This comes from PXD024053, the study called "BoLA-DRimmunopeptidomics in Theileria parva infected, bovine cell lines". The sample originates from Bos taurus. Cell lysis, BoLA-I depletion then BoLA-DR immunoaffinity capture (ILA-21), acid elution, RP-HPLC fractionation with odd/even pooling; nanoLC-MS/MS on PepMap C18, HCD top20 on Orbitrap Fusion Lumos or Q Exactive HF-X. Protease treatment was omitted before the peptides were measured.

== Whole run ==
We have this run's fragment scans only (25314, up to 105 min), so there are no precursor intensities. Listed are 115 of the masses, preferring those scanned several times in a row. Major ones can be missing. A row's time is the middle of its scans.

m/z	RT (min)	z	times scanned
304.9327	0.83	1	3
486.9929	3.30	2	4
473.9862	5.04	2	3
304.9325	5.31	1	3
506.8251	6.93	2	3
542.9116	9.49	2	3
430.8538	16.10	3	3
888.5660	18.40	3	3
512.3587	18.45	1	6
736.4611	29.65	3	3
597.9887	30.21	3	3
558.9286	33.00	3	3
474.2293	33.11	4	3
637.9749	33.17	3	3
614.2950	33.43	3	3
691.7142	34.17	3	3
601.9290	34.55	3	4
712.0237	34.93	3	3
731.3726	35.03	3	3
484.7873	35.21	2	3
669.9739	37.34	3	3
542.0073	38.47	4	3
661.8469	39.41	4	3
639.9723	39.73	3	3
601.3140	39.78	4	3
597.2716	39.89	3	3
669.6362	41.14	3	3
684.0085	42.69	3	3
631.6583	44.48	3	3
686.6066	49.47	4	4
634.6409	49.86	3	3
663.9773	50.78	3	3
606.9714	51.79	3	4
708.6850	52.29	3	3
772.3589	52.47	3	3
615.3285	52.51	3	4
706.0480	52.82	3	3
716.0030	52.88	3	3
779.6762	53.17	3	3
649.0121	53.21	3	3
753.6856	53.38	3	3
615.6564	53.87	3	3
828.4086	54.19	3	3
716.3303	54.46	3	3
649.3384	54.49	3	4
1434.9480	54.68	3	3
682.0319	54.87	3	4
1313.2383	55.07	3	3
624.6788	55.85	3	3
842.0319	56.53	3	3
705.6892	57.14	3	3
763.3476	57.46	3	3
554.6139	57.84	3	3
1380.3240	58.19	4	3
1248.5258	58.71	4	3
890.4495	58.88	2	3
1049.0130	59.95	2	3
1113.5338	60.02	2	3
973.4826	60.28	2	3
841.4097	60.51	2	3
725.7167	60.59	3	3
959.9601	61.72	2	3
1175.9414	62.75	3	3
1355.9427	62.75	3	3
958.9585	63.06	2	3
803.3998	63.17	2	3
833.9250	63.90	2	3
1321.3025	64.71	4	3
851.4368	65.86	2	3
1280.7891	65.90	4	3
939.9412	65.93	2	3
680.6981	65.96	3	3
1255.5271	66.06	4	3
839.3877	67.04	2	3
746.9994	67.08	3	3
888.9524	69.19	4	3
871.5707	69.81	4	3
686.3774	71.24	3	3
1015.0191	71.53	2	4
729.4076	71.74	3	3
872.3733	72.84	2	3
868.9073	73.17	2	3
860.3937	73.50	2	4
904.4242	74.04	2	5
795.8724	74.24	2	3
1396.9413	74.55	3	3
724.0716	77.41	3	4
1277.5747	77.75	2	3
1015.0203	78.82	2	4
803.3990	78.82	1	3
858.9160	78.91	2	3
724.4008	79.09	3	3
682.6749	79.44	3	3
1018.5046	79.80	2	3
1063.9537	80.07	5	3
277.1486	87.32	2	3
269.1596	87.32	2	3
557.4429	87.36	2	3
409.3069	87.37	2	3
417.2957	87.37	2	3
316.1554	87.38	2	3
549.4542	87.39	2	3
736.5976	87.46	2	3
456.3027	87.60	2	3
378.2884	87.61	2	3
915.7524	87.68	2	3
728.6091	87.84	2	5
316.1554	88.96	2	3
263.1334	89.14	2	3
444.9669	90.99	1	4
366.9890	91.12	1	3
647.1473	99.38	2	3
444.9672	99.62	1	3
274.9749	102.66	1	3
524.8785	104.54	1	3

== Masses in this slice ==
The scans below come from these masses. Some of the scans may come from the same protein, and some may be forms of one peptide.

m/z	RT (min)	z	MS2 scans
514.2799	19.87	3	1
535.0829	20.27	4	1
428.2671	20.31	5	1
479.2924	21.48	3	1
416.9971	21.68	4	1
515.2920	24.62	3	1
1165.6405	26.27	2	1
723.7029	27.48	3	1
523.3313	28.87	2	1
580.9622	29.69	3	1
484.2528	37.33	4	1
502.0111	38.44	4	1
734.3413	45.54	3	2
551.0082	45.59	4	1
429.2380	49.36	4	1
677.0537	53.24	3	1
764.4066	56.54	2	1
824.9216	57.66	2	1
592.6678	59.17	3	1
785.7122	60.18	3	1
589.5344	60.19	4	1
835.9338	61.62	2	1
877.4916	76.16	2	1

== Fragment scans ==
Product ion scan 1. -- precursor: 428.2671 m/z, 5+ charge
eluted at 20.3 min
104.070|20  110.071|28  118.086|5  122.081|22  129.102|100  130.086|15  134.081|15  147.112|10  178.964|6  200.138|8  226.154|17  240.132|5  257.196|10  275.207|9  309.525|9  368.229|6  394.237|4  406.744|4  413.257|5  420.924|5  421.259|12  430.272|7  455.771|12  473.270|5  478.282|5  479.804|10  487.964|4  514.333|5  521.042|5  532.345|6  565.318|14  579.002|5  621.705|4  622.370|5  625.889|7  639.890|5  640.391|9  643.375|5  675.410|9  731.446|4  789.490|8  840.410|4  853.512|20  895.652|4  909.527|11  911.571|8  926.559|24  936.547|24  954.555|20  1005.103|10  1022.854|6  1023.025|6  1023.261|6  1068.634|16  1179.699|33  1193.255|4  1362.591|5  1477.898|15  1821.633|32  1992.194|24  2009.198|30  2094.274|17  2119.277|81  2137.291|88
Top candidate: RAGKVRGQTPKVAKQEKKK (very high, 99%)
Protein: Small ribosomal subunit protein eS30 (FAU, P62866)
Ion assignments: 147.112 (y(1)) | 275.207 (y(2)) | 532.345 (y(4)) | 430.272 (y(7)++) | 479.804 (y(8)++) | 413.257 (b(4)) | 853.512 (b(8)) | 954.555 (b(9)) | 1179.699 (b(11)) | 639.890 (b(12)++) | 675.410 (b(13)++) | 1477.898 (b(14)) | 579.002 (b(16)+++) | 621.705 (b(17)+++) | 129.102 (y(1)-H2O) | 130.086 (y(1)-NH3) | 257.196 (y(2)-H2O) | 514.333 (y(4)-H2O) | 643.375 (y(5)-NH3) | 421.259 (y(7)-H2O++) | 134.081 (b(3)-H2O++) | 936.547 (b(9)-H2O) | 926.559 (a(9)) | 2137.291 (prec)

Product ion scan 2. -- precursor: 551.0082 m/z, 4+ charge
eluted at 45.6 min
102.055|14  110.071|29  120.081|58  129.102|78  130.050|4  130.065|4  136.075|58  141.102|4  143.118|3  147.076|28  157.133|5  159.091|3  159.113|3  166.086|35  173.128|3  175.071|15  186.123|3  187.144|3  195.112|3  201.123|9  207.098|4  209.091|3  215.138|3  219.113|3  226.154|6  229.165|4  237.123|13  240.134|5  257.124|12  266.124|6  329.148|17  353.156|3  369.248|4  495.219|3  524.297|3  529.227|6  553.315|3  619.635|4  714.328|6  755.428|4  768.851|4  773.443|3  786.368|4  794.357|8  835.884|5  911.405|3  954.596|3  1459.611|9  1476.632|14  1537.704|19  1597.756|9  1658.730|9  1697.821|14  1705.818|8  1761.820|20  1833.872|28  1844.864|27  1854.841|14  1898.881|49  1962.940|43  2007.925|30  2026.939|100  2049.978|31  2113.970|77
Top candidate: SSGAHGEEGSARM[Oxidation]WKALTYF (high, 90%)
Protein: Cytochrome c oxidase subunit 6A1, mitochondrial (COX6A1, P13182)
Ion assignments: 166.086 (y(1)) | 329.148 (y(2)) | 1761.820 (y(15)) | 1898.881 (y(16)) | 2026.939 (y(18)) | 2113.970 (y(19)) | 175.071 (b(2)) | 1459.611 (b(14)) | 794.357 (b(15)++) | 1658.730 (b(16)) | 1697.821 (y(15)-CH4SO) | 1962.940 (y(18)-CH4SO) | 2049.978 (y(19)-CH4SO) | 1854.841 (b(18)-H2O) | 147.076 (a(2)) | 187.144 (internal LT-CO) | 215.138 (internal LT) | 266.124 (internal GAH) | 353.156 (internal SGAH) | 102.055 (immonium E) | 110.071 (immonium H) | 120.081 (immonium F) | 136.075 (immonium Y) | 159.091 (immonium W)

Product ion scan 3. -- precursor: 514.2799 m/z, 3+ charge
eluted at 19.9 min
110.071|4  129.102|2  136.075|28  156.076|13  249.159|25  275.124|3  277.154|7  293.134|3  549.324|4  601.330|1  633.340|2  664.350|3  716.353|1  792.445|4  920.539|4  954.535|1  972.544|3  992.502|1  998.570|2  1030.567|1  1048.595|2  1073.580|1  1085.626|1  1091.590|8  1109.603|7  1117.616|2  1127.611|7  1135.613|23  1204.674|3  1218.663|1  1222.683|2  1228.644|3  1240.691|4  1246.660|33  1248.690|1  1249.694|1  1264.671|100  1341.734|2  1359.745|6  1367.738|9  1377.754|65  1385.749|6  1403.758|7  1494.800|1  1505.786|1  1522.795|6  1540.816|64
Top candidate: YLESQKKDKKHH (very high, 99%)
Protein: NADH dehydrogenase [ubiquinone] 1 beta subcomplex subunit 3 (NDUFB3, Q02365)
Ion assignments: 156.076 (y(1)) | 293.134 (y(2)) | 549.324 (y(4)) | 664.350 (y(5)) | 792.445 (y(6)) | 920.539 (y(7)) | 1048.595 (y(8)) | 1264.671 (y(10)) | 1377.754 (y(11)) | 277.154 (b(2)) | 992.502 (b(8)) | 1248.690 (b(10)) | 1385.749 (b(11)) | 275.124 (y(2)-H2O) | 1117.616 (y(9)-H2O) | 1246.660 (y(10)-H2O) | 1359.745 (y(11)-H2O) | 1367.738 (b(11)-H2O) | 249.159 (a(2)) | 1540.816 (prec) | 110.071 (immonium H) | 136.075 (immonium Y) | 1249.694 (b(10) M+1)

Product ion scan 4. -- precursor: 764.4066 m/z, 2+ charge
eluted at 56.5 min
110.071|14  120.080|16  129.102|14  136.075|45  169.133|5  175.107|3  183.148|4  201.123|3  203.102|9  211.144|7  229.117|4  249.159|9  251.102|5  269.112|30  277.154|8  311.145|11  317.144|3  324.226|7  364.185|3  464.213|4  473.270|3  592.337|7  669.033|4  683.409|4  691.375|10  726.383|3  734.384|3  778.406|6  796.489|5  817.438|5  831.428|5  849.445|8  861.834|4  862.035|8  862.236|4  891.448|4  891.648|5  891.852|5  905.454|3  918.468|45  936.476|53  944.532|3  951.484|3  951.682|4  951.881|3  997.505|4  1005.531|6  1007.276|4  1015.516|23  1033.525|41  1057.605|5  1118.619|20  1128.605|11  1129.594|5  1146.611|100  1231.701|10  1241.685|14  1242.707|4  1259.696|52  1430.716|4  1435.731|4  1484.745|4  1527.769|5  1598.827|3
Top candidate: TTNFKVSASPLLYS (very high, 99%)
Protein: Transferrin receptor protein 1 (TFRC, A0AAA9U1C1)
Ion assignments: 269.112 (y(2)) | 592.337 (y(5)) | 203.102 (b(2)) | 317.144 (b(3)) | 464.213 (b(4)) | 691.375 (b(6)) | 778.406 (b(7)) | 849.445 (b(8)) | 936.476 (b(9)) | 1033.525 (b(10)) | 1146.611 (b(11)) | 1259.696 (b(12)) | 251.102 (y(2)-H2O) | 364.185 (y(3)-H2O) | 831.428 (b(8)-H2O) | 918.468 (b(9)-H2O) | 1015.516 (b(10)-H2O) | 1128.605 (b(11)-H2O) | 1129.594 (b(11)-NH3) | 1241.685 (b(12)-H2O) | 175.107 (a(2)) | 1005.531 (a(10)) | 1118.619 (a(11)) | 1231.701 (a(12)) | 183.148 (internal PL-CO) | 211.144 (internal PL) | 249.159 (internal LY-CO) | 277.154 (internal LY) | 324.226 (internal PLL) | 120.080 (immonium F) | 136.075 (immonium Y)

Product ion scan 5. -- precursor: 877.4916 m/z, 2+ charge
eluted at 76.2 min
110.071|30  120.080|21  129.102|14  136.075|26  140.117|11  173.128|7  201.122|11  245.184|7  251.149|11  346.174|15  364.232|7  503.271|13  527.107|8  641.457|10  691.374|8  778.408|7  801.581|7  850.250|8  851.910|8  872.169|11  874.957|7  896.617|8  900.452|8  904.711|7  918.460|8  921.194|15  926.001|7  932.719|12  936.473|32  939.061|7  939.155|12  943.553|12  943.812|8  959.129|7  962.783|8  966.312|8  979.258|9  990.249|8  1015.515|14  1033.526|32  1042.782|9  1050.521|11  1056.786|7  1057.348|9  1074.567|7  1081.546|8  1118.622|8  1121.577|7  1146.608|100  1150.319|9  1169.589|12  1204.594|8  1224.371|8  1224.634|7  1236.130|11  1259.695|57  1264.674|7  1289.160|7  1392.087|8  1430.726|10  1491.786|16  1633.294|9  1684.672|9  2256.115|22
Relative to scan 4, the neutral mass is about 226.17 Da heavier. Shared peaks include scan 4's b(6), b(7), b(9), b(10), b(11) and b(12).
Top candidate: TTNFKVSASPLLYSLI (high, 90%)
Protein: Transferrin receptor protein 1 (TFRC, A0AAA9U1C1)
Ion assignments: 245.184 (y(2)) | 691.374 (b(6)) | 778.408 (b(7)) | 936.473 (b(9)) | 1033.526 (b(10)) | 1146.608 (b(11)) | 1259.695 (b(12)) | 918.460 (b(9)-H2O) | 1015.515 (b(10)-H2O) | 1491.786 (b(14)-H2O) | 120.080 (immonium F) | 136.075 (immonium Y)

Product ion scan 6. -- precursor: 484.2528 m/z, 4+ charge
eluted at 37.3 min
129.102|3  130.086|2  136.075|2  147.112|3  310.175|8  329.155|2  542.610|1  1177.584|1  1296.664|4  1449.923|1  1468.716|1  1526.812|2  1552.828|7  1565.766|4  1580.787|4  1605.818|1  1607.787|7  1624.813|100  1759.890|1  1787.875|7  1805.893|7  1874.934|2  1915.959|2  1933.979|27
Top candidate: RGDFFRATSRLTTDYK (low, 60%)
Protein: Transferrin receptor protein 1 (TFRC, A0AAA9U1C1), if the peptide is right
Ion assignments: 147.112 (y(1)) | 310.175 (y(2)) | 1605.818 (y(13)) | 329.155 (b(3)) | 1624.813 (b(14)) | 1787.875 (b(15)) | 129.102 (y(1)-H2O) | 130.086 (y(1)-NH3) | 1177.584 (b(10)-NH3) | 1607.787 (b(14)-NH3) | 1759.890 (a(15)) | 1933.979 (prec) | 136.075 (immonium Y)

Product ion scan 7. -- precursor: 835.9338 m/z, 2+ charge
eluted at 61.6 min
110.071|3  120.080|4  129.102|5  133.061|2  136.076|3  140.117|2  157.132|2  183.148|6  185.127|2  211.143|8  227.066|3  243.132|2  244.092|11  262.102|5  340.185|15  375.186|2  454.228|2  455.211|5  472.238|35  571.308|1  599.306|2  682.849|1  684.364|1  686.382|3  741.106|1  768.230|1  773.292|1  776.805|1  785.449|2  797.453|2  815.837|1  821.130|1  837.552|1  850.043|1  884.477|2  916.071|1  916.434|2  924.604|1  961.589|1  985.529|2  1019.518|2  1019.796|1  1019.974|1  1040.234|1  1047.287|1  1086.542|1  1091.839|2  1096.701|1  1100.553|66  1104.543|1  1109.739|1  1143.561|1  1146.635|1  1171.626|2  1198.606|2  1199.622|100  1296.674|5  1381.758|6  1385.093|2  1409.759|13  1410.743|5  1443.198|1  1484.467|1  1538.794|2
Top candidate: AIDDIRISTDVPLEN (very high, 99%)
Protein: Neuropilin (NRP2, E1BEL6)
Ion assignments: 133.061 (y(1)) | 262.102 (y(2)) | 375.186 (y(3)) | 472.238 (y(4)) | 571.308 (y(5)) | 185.127 (b(2)) | 684.364 (b(6)) | 797.453 (b(7)) | 884.477 (b(8)) | 985.529 (b(9)) | 1100.553 (b(10)) | 1199.622 (b(11)) | 1296.674 (b(12)) | 1409.759 (b(13)) | 1538.794 (b(14)) | 244.092 (y(2)-H2O) | 454.228 (y(4)-H2O) | 455.211 (y(4)-NH3) | 157.132 (a(2)) | 1171.626 (a(11)) | 1381.758 (a(13)) | 183.148 (internal PL-CO) | 211.143 (internal PL) | 243.132 (internal LE) | 340.185 (internal PLE)

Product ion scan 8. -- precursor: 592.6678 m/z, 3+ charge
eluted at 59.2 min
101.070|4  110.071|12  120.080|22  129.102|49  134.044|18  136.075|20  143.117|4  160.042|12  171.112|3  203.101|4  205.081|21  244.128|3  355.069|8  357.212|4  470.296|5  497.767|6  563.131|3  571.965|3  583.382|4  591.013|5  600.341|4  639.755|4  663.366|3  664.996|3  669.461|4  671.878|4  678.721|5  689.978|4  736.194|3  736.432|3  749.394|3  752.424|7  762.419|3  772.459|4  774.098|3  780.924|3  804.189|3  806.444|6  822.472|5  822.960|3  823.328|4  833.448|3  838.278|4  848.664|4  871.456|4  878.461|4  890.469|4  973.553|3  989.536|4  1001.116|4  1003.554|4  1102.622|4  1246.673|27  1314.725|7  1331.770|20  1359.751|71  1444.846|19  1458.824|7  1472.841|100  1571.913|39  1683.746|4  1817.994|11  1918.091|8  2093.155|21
Top candidate: KDILIQYDRTLLVAD (low, 50%); alternatively KDIIIQYDRTLLVAD (low, 50%)
Protein: Small ribosomal subunit protein uS9 (RPS16, Q3T0X6)
Ion assignments (top candidate): 134.044 (y(1)) | 205.081 (y(2)) | 244.128 (b(2)) | 357.212 (b(3)) | 470.296 (b(4)) | 583.382 (b(5)) | 1246.673 (b(10)) | 1359.751 (b(11)) | 1472.841 (b(12)) | 1571.913 (b(13)) | 1331.770 (a(11)) | 1444.846 (a(12)) | 143.117 (internal VA-CO) | 171.112 (internal VA) | 101.070 (immonium Q) | 136.075 (immonium Y)

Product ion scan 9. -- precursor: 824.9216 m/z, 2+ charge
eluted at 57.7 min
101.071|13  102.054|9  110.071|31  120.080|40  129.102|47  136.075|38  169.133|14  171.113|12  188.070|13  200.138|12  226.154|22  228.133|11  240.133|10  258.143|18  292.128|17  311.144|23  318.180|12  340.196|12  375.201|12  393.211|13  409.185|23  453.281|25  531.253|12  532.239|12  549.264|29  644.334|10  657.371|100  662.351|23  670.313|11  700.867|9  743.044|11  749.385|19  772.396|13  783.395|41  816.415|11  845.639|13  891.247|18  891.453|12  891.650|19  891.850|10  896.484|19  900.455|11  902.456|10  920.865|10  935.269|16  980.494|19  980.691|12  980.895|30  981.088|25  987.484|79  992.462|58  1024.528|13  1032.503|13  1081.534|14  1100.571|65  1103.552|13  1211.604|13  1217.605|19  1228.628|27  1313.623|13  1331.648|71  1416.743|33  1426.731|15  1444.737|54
Top candidate: LGSYQLSQDPKNIW (very high, 99%)
Protein: Transmembrane protein 14C (TMEM14C, Q3ZCI1)
Ion assignments: 318.180 (y(2)) | 657.371 (y(5)) | 772.396 (y(6)) | 900.455 (y(7)) | 987.484 (y(8)) | 1100.571 (y(9)) | 1228.628 (y(10)) | 171.113 (b(2)) | 258.143 (b(3)) | 549.264 (b(5)) | 662.351 (b(6)) | 749.385 (b(7)) | 992.462 (b(9)) | 1217.605 (b(11)) | 1331.648 (b(12)) | 1444.737 (b(13)) | 1211.604 (y(10)-NH3) | 240.133 (b(3)-H2O) | 531.253 (b(5)-H2O) | 532.239 (b(5)-NH3) | 644.334 (b(6)-H2O) | 1426.731 (b(13)-H2O) | 1416.743 (a(13)) | 200.138 (internal NI-CO) | 226.154 (internal PK) | 228.133 (internal NI) | 292.128 (internal YQ) | 340.196 (internal PKN) | 453.281 (internal PKNI) | 101.071 (immonium Q) | 136.075 (immonium Y)

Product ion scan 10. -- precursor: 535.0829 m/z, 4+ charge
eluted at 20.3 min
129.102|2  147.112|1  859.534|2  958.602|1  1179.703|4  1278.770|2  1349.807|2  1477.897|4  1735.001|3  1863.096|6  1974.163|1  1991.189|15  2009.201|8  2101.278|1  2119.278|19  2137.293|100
The same neutral mass as scan 1, in a different charge state and at about the same time. Shared peaks include scan 1's b(11), b(14) and y(1).
Top candidate: RAGKVRGQTPKVAKQEKKK (high, 90%)
Protein: Small ribosomal subunit protein eS30 (FAU, P62866)
Ion assignments: 147.112 (y(1)) | 859.534 (y(7)) | 958.602 (y(8)) | 1179.703 (b(11)) | 1278.770 (b(12)) | 1349.807 (b(13)) | 1477.897 (b(14)) | 1735.001 (b(16)) | 1863.096 (b(17)) | 1991.189 (b(18)) | 129.102 (y(1)-H2O) | 1974.163 (b(18)-NH3) | 2137.293 (prec)

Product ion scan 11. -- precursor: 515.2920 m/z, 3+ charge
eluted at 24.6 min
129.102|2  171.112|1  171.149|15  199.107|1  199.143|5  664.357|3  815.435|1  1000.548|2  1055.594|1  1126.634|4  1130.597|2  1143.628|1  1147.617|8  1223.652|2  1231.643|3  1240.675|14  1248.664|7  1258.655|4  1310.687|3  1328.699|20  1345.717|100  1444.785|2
Top candidate: VVPTFGKKKGPNANS (high, 90%)
Protein: Small ribosomal subunit protein eS30 (FAU, P62866)
Ion assignments: 815.435 (y(8)) | 1000.548 (y(10)) | 1147.617 (y(11)) | 1248.664 (y(12)) | 1345.717 (y(13)) | 1444.785 (y(14)) | 199.143 (b(2)) | 1130.597 (y(11)-NH3) | 1231.643 (y(12)-NH3) | 1328.699 (y(13)-NH3) | 664.357 (y(13)-H2O++) | 171.149 (a(2)) | 171.112 (internal PT-CO) | 199.107 (internal PT)

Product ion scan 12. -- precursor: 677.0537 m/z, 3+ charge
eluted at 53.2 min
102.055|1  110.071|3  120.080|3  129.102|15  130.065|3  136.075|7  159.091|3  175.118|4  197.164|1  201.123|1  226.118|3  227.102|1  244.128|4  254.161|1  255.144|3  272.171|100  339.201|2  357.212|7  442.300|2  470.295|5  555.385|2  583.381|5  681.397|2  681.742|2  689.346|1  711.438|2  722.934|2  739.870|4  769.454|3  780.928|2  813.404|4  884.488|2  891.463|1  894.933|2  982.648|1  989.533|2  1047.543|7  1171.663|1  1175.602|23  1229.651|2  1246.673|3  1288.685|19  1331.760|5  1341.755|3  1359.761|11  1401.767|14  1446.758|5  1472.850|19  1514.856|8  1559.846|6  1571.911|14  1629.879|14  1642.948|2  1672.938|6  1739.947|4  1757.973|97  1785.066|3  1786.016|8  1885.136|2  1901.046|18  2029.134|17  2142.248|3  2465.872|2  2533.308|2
Top candidate: KDILIQYDRTLLVADPR (low, 50%); alternatively KDIIIQYDRTLLVADPR (low, 50%)
Protein: Small ribosomal subunit protein uS9 (RPS16, Q3T0X6)
Ion assignments (top candidate): 175.118 (y(1)) | 272.171 (y(2)) | 1446.758 (y(12)) | 1559.846 (y(13)) | 1672.938 (y(14)) | 1786.016 (y(15)) | 1901.046 (y(16)) | 244.128 (b(2)) | 357.212 (b(3)) | 470.295 (b(4)) | 583.381 (b(5)) | 711.438 (b(6)) | 989.533 (b(8)) | 1246.673 (b(10)) | 1359.761 (b(11)) | 1472.850 (b(12)) | 1571.911 (b(13)) | 1642.948 (b(14)) | 1757.973 (b(15)) | 254.161 (y(2)-H2O) | 255.144 (y(2)-NH3) | 226.118 (b(2)-H2O) | 227.102 (b(2)-NH3) | 339.201 (b(3)-H2O) | 1229.651 (b(10)-NH3) | 1341.755 (b(11)-H2O) | 442.300 (a(4)) | 555.385 (a(5)) | 1331.760 (a(11)) | 2029.134 (prec) | 136.075 (immonium Y)

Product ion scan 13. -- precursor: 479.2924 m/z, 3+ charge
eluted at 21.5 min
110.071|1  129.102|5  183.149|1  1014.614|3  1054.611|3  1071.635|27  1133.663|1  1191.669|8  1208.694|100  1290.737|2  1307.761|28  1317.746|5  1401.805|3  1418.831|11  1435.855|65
Top candidate: KVHGSLARAGKVRG (high, 90%)
Protein: Small ribosomal subunit protein eS30 (FAU, P62866)
Ion assignments: 1014.614 (y(10)) | 1071.635 (y(11)) | 1208.694 (y(12)) | 1307.761 (y(13)) | 1054.611 (y(11)-NH3) | 1191.669 (y(12)-NH3) | 1290.737 (y(13)-NH3) | 1435.855 (prec) | 110.071 (immonium H)

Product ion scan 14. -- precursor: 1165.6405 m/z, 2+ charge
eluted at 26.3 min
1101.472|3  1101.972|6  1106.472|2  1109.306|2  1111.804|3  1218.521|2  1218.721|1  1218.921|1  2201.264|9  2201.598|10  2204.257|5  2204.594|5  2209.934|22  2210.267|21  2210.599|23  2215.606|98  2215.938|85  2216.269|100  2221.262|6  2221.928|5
Top candidate: NRRFVNVVPTFGKKKGPNANS (low, 60%)
Protein: Small ribosomal subunit protein eS30 (FAU, P62866), if the peptide is right
Ion assignments: 2216.269 (y(20))

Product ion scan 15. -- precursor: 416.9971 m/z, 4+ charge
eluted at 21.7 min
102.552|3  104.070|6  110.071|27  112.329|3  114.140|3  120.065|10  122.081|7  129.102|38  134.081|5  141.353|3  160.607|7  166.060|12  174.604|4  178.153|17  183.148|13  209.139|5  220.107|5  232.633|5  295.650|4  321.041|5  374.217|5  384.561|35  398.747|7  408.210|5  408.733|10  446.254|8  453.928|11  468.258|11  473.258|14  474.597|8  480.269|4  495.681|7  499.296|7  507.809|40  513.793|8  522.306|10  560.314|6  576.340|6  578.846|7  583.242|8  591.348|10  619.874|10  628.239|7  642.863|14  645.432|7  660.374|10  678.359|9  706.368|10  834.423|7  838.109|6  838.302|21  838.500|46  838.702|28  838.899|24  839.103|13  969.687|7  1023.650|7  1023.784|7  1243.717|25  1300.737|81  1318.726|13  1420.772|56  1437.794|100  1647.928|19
Against scan 13, this peptide measures about 229.10 Da heavier. Shifted by that mass: that scan's y(10) to 1243.717 (y(12) here), y(11) to 1300.737 (y(13) here), y(12) to 1437.794 (y(14) here).
Top candidate: KVHGSLARAGKVRGQT (very high, 99%)
Protein: Small ribosomal subunit protein eS30 (FAU, P62866)
Ion assignments: 120.065 (y(1)) | 560.314 (y(5)) | 408.733 (y(8)++) | 522.306 (y(10)++) | 578.846 (y(11)++) | 1243.717 (y(12)) | 1300.737 (y(13)) | 1437.794 (y(14)) | 513.793 (y(10)-NH3++) | 1420.772 (y(14)-NH3) | 174.604 (b(3)-NH3++) | 110.071 (immonium H)

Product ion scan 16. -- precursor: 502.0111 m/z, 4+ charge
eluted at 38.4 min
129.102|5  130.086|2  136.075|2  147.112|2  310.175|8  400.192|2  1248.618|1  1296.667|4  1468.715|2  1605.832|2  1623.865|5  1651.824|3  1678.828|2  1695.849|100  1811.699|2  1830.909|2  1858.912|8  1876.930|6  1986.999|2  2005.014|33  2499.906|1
Top candidate: ARGDFFRATSRLTTDYK (low, 60%)
Protein: Transferrin receptor protein 1 (TFRC, A0AAA9U1C1), if the peptide is right
Ion assignments: 147.112 (y(1)) | 310.175 (y(2)) | 1605.832 (y(13)) | 400.192 (b(4)) | 1695.849 (b(15)) | 1858.912 (b(16)) | 129.102 (y(1)-H2O) | 130.086 (y(1)-NH3) | 1248.618 (b(11)-NH3) | 1678.828 (b(15)-NH3) | 1830.909 (a(16)) | 2005.014 (prec) | 136.075 (immonium Y)

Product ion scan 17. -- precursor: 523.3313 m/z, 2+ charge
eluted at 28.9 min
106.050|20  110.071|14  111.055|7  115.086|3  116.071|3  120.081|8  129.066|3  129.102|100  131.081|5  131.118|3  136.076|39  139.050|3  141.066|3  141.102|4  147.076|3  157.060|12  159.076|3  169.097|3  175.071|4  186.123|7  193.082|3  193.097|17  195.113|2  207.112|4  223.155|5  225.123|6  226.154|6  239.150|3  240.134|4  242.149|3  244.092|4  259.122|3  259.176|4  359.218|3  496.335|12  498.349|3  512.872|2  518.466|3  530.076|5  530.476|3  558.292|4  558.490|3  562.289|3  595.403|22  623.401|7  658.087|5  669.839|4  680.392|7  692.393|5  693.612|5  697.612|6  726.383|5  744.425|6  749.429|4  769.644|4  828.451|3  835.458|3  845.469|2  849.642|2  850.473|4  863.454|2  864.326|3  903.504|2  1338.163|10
Top candidate: none found

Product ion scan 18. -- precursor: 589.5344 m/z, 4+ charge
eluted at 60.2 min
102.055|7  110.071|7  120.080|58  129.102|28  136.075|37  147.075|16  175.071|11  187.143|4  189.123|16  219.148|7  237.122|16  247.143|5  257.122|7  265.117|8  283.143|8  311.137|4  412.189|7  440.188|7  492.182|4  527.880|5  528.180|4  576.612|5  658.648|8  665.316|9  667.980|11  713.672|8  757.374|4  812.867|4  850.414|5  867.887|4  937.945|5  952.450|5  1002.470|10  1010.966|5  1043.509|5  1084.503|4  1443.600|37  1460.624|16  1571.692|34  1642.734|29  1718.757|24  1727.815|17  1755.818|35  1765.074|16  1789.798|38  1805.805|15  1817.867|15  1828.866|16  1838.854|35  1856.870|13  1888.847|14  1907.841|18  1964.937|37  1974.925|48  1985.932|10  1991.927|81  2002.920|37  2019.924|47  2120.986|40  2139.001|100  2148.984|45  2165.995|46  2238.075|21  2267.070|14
Top candidate: SSGAHGEEGSARMWKALTYFVA (high, 90%)
Protein: Cytochrome c oxidase subunit 6A1, mitochondrial (COX6A1, P13182)
Ion assignments: 189.123 (y(2)) | 175.071 (b(2)) | 440.188 (b(5)) | 1443.600 (b(14)) | 1571.692 (b(15)) | 1642.734 (b(16)) | 1755.818 (b(17)) | 1856.870 (b(18)) | 2019.924 (b(19)) | 812.867 (b(16)-H2O++) | 1838.854 (b(18)-H2O) | 2148.984 (b(20)-H2O) | 147.075 (a(2)) | 412.189 (a(5)) | 1727.815 (a(17)) | 1828.866 (a(18)) | 1991.927 (a(19)) | 102.055 (immonium E) | 110.071 (immonium H) | 120.080 (immonium F) | 136.075 (immonium Y)

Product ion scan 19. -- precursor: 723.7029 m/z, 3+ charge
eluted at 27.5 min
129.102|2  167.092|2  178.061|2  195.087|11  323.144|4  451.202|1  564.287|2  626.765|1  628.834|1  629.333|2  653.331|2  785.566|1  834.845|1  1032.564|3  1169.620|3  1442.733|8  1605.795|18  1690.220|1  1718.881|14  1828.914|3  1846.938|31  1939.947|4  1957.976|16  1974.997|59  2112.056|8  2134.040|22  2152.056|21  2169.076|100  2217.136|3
Top candidate: GHQQLYWSHPRKFGQGSR (very high, 99%)
Protein: Small ribosomal subunit protein uS14 (RPS29, P62276)
Ion assignments: 1032.564 (y(9)) | 1169.620 (y(10)) | 628.834 (y(11)++) | 1442.733 (y(12)) | 1605.795 (y(13)) | 1718.881 (y(14)) | 1846.938 (y(15)) | 1974.997 (y(16)) | 2112.056 (y(17)) | 195.087 (b(2)) | 323.144 (b(3)) | 451.202 (b(4)) | 564.287 (b(5)) | 1828.914 (y(15)-H2O) | 1957.976 (y(16)-NH3) | 167.092 (a(2)) | 2169.076 (prec)

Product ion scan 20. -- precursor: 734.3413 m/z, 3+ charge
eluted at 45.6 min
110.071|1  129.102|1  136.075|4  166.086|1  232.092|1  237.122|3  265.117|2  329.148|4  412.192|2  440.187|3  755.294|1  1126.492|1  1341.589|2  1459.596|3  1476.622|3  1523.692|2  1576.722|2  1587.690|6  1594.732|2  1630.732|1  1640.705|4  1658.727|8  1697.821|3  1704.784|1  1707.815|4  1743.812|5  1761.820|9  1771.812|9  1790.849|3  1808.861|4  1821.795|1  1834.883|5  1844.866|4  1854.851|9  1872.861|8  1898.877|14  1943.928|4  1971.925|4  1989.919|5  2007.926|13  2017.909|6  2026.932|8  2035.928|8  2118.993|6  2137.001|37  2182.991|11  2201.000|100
Same neutral mass as scan 2, in a different charge state and at about the same time. Shared peaks include scan 2's b(14), b(16), y(1), y(2), y(15), y(16) and y(18).
Top candidate: SSGAHGEEGSARM[Oxidation]WKALTYF (very high, 98%)
Protein: Cytochrome c oxidase subunit 6A1, mitochondrial (COX6A1, P13182)
Ion assignments: 166.086 (y(1)) | 329.148 (y(2)) | 1704.784 (y(14)) | 1761.820 (y(15)) | 1898.877 (y(16)) | 2026.932 (y(18)) | 232.092 (b(3)) | 440.187 (b(5)) | 755.294 (b(8)) | 1126.492 (b(12)) | 1459.596 (b(14)) | 1587.690 (b(15)) | 1658.727 (b(16)) | 1771.812 (b(17)) | 1872.861 (b(18)) | 2035.928 (b(19)) | 1697.821 (y(15)-CH4SO) | 1743.812 (y(15)-H2O) | 1834.883 (y(16)-CH4SO) | 1523.692 (b(15)-CH4SO) | 1594.732 (b(16)-CH4SO) | 1640.705 (b(16)-H2O) | 1707.815 (b(17)-CH4SO) | 1808.861 (b(18)-CH4SO) | 1854.851 (b(18)-H2O) | 1971.925 (b(19)-CH4SO) | 2017.909 (b(19)-H2O) | 412.192 (a(5)) | 1630.732 (a(16)) | 1844.866 (a(18)) | 2007.926 (a(19)) | 2201.000 (prec) | 110.071 (immonium H) | 136.075 (immonium Y)

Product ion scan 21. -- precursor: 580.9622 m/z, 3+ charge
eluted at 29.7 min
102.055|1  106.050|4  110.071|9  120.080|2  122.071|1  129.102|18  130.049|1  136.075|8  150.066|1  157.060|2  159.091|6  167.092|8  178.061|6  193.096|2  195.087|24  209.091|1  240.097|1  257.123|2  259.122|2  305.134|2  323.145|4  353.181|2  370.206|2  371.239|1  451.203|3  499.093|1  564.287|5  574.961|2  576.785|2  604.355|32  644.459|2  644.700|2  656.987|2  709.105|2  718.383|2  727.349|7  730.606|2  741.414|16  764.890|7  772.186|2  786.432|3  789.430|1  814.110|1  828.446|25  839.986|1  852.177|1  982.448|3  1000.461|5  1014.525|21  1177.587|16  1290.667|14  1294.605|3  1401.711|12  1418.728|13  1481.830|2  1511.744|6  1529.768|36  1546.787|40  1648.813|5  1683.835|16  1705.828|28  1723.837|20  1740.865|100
Compared with scan 19, the neutral mass is about 428.22 Da lighter. Recurring here: that scan's b(2), b(3), b(4) and b(5). Shifted by that mass: scan 19's y(9) to 604.355 (y(5) here), y(10) to 741.414 (y(6) here), y(12) to 1014.525 (y(8) here), y(13) to 1177.587 (y(9) here), y(14) to 1290.667 (y(10) here).
Top candidate: GHQQLYWSHPRKFG (very high, 99%)
Protein: Small ribosomal subunit protein uS14 (RPS29, P62276)
Ion assignments: 604.355 (y(5)) | 741.414 (y(6)) | 828.446 (y(7)) | 1014.525 (y(8)) | 1177.587 (y(9)) | 1290.667 (y(10)) | 1418.728 (y(11)) | 1546.787 (y(12)) | 1683.835 (y(13)) | 195.087 (b(2)) | 323.145 (b(3)) | 451.203 (b(4)) | 564.287 (b(5)) | 727.349 (b(6)) | 1000.461 (b(8)) | 1401.711 (y(11)-NH3) | 1529.768 (y(12)-NH3) | 764.890 (y(12)-H2O++) | 305.134 (b(3)-H2O) | 982.448 (b(8)-H2O) | 1648.813 (b(13)-NH3) | 167.092 (a(2)) | 574.961 (prec-H2O+++) | 1740.865 (prec) | 257.123 (internal QQ) | 370.206 (internal QQL) | 110.071 (immonium H) | 120.080 (immonium F) | 136.075 (immonium Y) | 159.091 (immonium W)

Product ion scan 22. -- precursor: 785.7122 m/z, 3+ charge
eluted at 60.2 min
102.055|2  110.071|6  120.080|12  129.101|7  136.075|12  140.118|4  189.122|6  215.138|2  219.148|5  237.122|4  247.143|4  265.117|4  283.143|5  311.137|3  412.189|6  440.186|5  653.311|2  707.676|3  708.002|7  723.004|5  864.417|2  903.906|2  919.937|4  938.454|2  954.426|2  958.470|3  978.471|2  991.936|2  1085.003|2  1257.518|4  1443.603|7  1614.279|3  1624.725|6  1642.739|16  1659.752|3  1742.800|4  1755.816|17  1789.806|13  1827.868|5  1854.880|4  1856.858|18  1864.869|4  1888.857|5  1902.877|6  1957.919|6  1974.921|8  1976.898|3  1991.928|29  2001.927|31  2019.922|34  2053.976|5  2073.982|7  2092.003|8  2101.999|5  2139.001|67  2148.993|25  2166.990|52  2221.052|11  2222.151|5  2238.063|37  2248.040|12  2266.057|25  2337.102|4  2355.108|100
Same neutral mass as scan 18, at another charge and at about the same time. Recurring here: scan 18's b(5), b(14), b(16), b(17), b(18), b(19) and y(2).
Top candidate: SSGAHGEEGSARMWKALTYFVA (high, 90%)
Protein: Cytochrome c oxidase subunit 6A1, mitochondrial (COX6A1, P13182)
Ion assignments: 189.122 (y(2)) | 958.470 (y(17)++) | 440.186 (b(5)) | 1257.518 (b(13)) | 1443.603 (b(14)) | 1642.739 (b(16)) | 1755.816 (b(17)) | 1856.858 (b(18)) | 2019.922 (b(19)) | 2166.990 (b(20)) | 2266.057 (b(21)) | 1624.725 (b(16)-H2O) | 919.937 (b(18)-H2O++) | 2001.927 (b(19)-H2O) | 2148.993 (b(20)-H2O) | 2248.040 (b(21)-H2O) | 412.189 (a(5)) | 1991.928 (a(19)) | 2139.001 (a(20)) | 2238.063 (a(21)) | 2355.108 (prec) | 215.138 (internal LT) | 219.148 (internal FV-CO) | 237.122 (internal TY-CO) | 247.143 (internal FV) | 265.117 (internal TY) | 283.143 (internal YF-CO) | 311.137 (internal YF) | 102.055 (immonium E) | 110.071 (immonium H) | 120.080 (immonium F) | 136.075 (immonium Y)

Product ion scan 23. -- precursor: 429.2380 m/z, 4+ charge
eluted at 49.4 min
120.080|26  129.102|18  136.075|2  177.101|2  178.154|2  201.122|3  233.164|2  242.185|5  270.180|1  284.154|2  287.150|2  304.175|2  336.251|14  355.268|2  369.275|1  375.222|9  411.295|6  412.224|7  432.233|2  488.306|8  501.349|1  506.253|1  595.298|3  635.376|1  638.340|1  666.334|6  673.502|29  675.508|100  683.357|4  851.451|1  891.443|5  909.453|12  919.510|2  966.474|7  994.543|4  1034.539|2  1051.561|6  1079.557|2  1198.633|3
Top candidate: FRQYAKDIGFIKLD (very high, 99%)
Protein: Small ribosomal subunit protein uS14 (RPS29, P62276)
Ion assignments: 375.222 (y(3)) | 488.306 (y(4)) | 635.376 (y(5)) | 304.175 (b(2)) | 432.233 (b(3)) | 595.298 (b(4)) | 666.334 (b(5)) | 909.453 (b(7)) | 1079.557 (b(9)) | 287.150 (b(2)-NH3) | 891.443 (b(7)-H2O) | 638.340 (a(5)) | 1051.561 (a(9)) | 355.268 (internal IKL) | 120.080 (immonium F) | 136.075 (immonium Y)

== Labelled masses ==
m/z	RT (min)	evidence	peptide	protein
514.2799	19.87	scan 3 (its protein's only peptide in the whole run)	YLESQKKDKKHH	NDUFB3 (rests on one peptide)
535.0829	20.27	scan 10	RAGKVRGQTPKVAKQEKKK	FAU
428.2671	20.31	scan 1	RAGKVRGQTPKVAKQEKKK	FAU
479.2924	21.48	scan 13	KVHGSLARAGKVRG	FAU
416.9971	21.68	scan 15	KVHGSLARAGKVRGQT	FAU
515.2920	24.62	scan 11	VVPTFGKKKGPNANS	FAU
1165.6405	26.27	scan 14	NRRFVNVVPTFGKKKGPNANS (uncertain)	FAU, if the peptide is right
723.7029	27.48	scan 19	GHQQLYWSHPRKFGQGSR	RPS29
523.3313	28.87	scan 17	no label	-
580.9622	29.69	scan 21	GHQQLYWSHPRKFG	RPS29
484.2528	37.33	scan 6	RGDFFRATSRLTTDYK (uncertain)	TFRC, if the peptide is right
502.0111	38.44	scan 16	ARGDFFRATSRLTTDYK (uncertain)	TFRC, if the peptide is right
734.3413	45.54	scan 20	SSGAHGEEGSARM[Oxidation]WKALTYF	COX6A1
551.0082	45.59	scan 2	SSGAHGEEGSARM[Oxidation]WKALTYF	COX6A1
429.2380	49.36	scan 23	FRQYAKDIGFIKLD	RPS29
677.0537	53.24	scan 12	KDILIQYDRTLLVADPR (I or L uncertain)	RPS16
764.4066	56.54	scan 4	TTNFKVSASPLLYS	TFRC
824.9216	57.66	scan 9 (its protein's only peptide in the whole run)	LGSYQLSQDPKNIW	TMEM14C (rests on one peptide)
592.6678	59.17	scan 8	KDILIQYDRTLLVAD (I or L uncertain)	RPS16
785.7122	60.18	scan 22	SSGAHGEEGSARMWKALTYFVA	COX6A1
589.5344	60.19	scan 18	SSGAHGEEGSARMWKALTYFVA	COX6A1
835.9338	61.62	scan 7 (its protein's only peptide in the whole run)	AIDDIRISTDVPLEN	NRP2 (rests on one peptide)
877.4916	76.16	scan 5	TTNFKVSASPLLYSLI	TFRC

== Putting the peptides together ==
- Scans 1, 10, 11, 13 and 15: 4 peptides of Small ribosomal subunit protein eS30 (FAU, P62866). These scans cover residues 1-26 and 45-59 of its 59 residues. Scan 14 may belong here too.
- Scans 2, 18, 20 and 22: 2 peptides of Cytochrome c oxidase subunit 6A1, mitochondrial (COX6A1, P13182). These scans cover residues 25-46 of its 109 residues.
- Scans 4 and 5: 2 peptides of Transferrin receptor protein 1 (TFRC, A0AAA9U1C1). These scans cover residues 537-552 of its 806 residues. Scans 6 and 16 may belong here too.
- Scans 8 and 12: 2 peptides of Small ribosomal subunit protein uS9 (RPS16, Q3T0X6). These scans cover residues 109-125 of its 146 residues.
- Scans 19, 21 and 23: 3 peptides of Small ribosomal subunit protein uS14 (RPS29, P62276). These scans cover residues 2-19 and 43-56 of its 56 residues.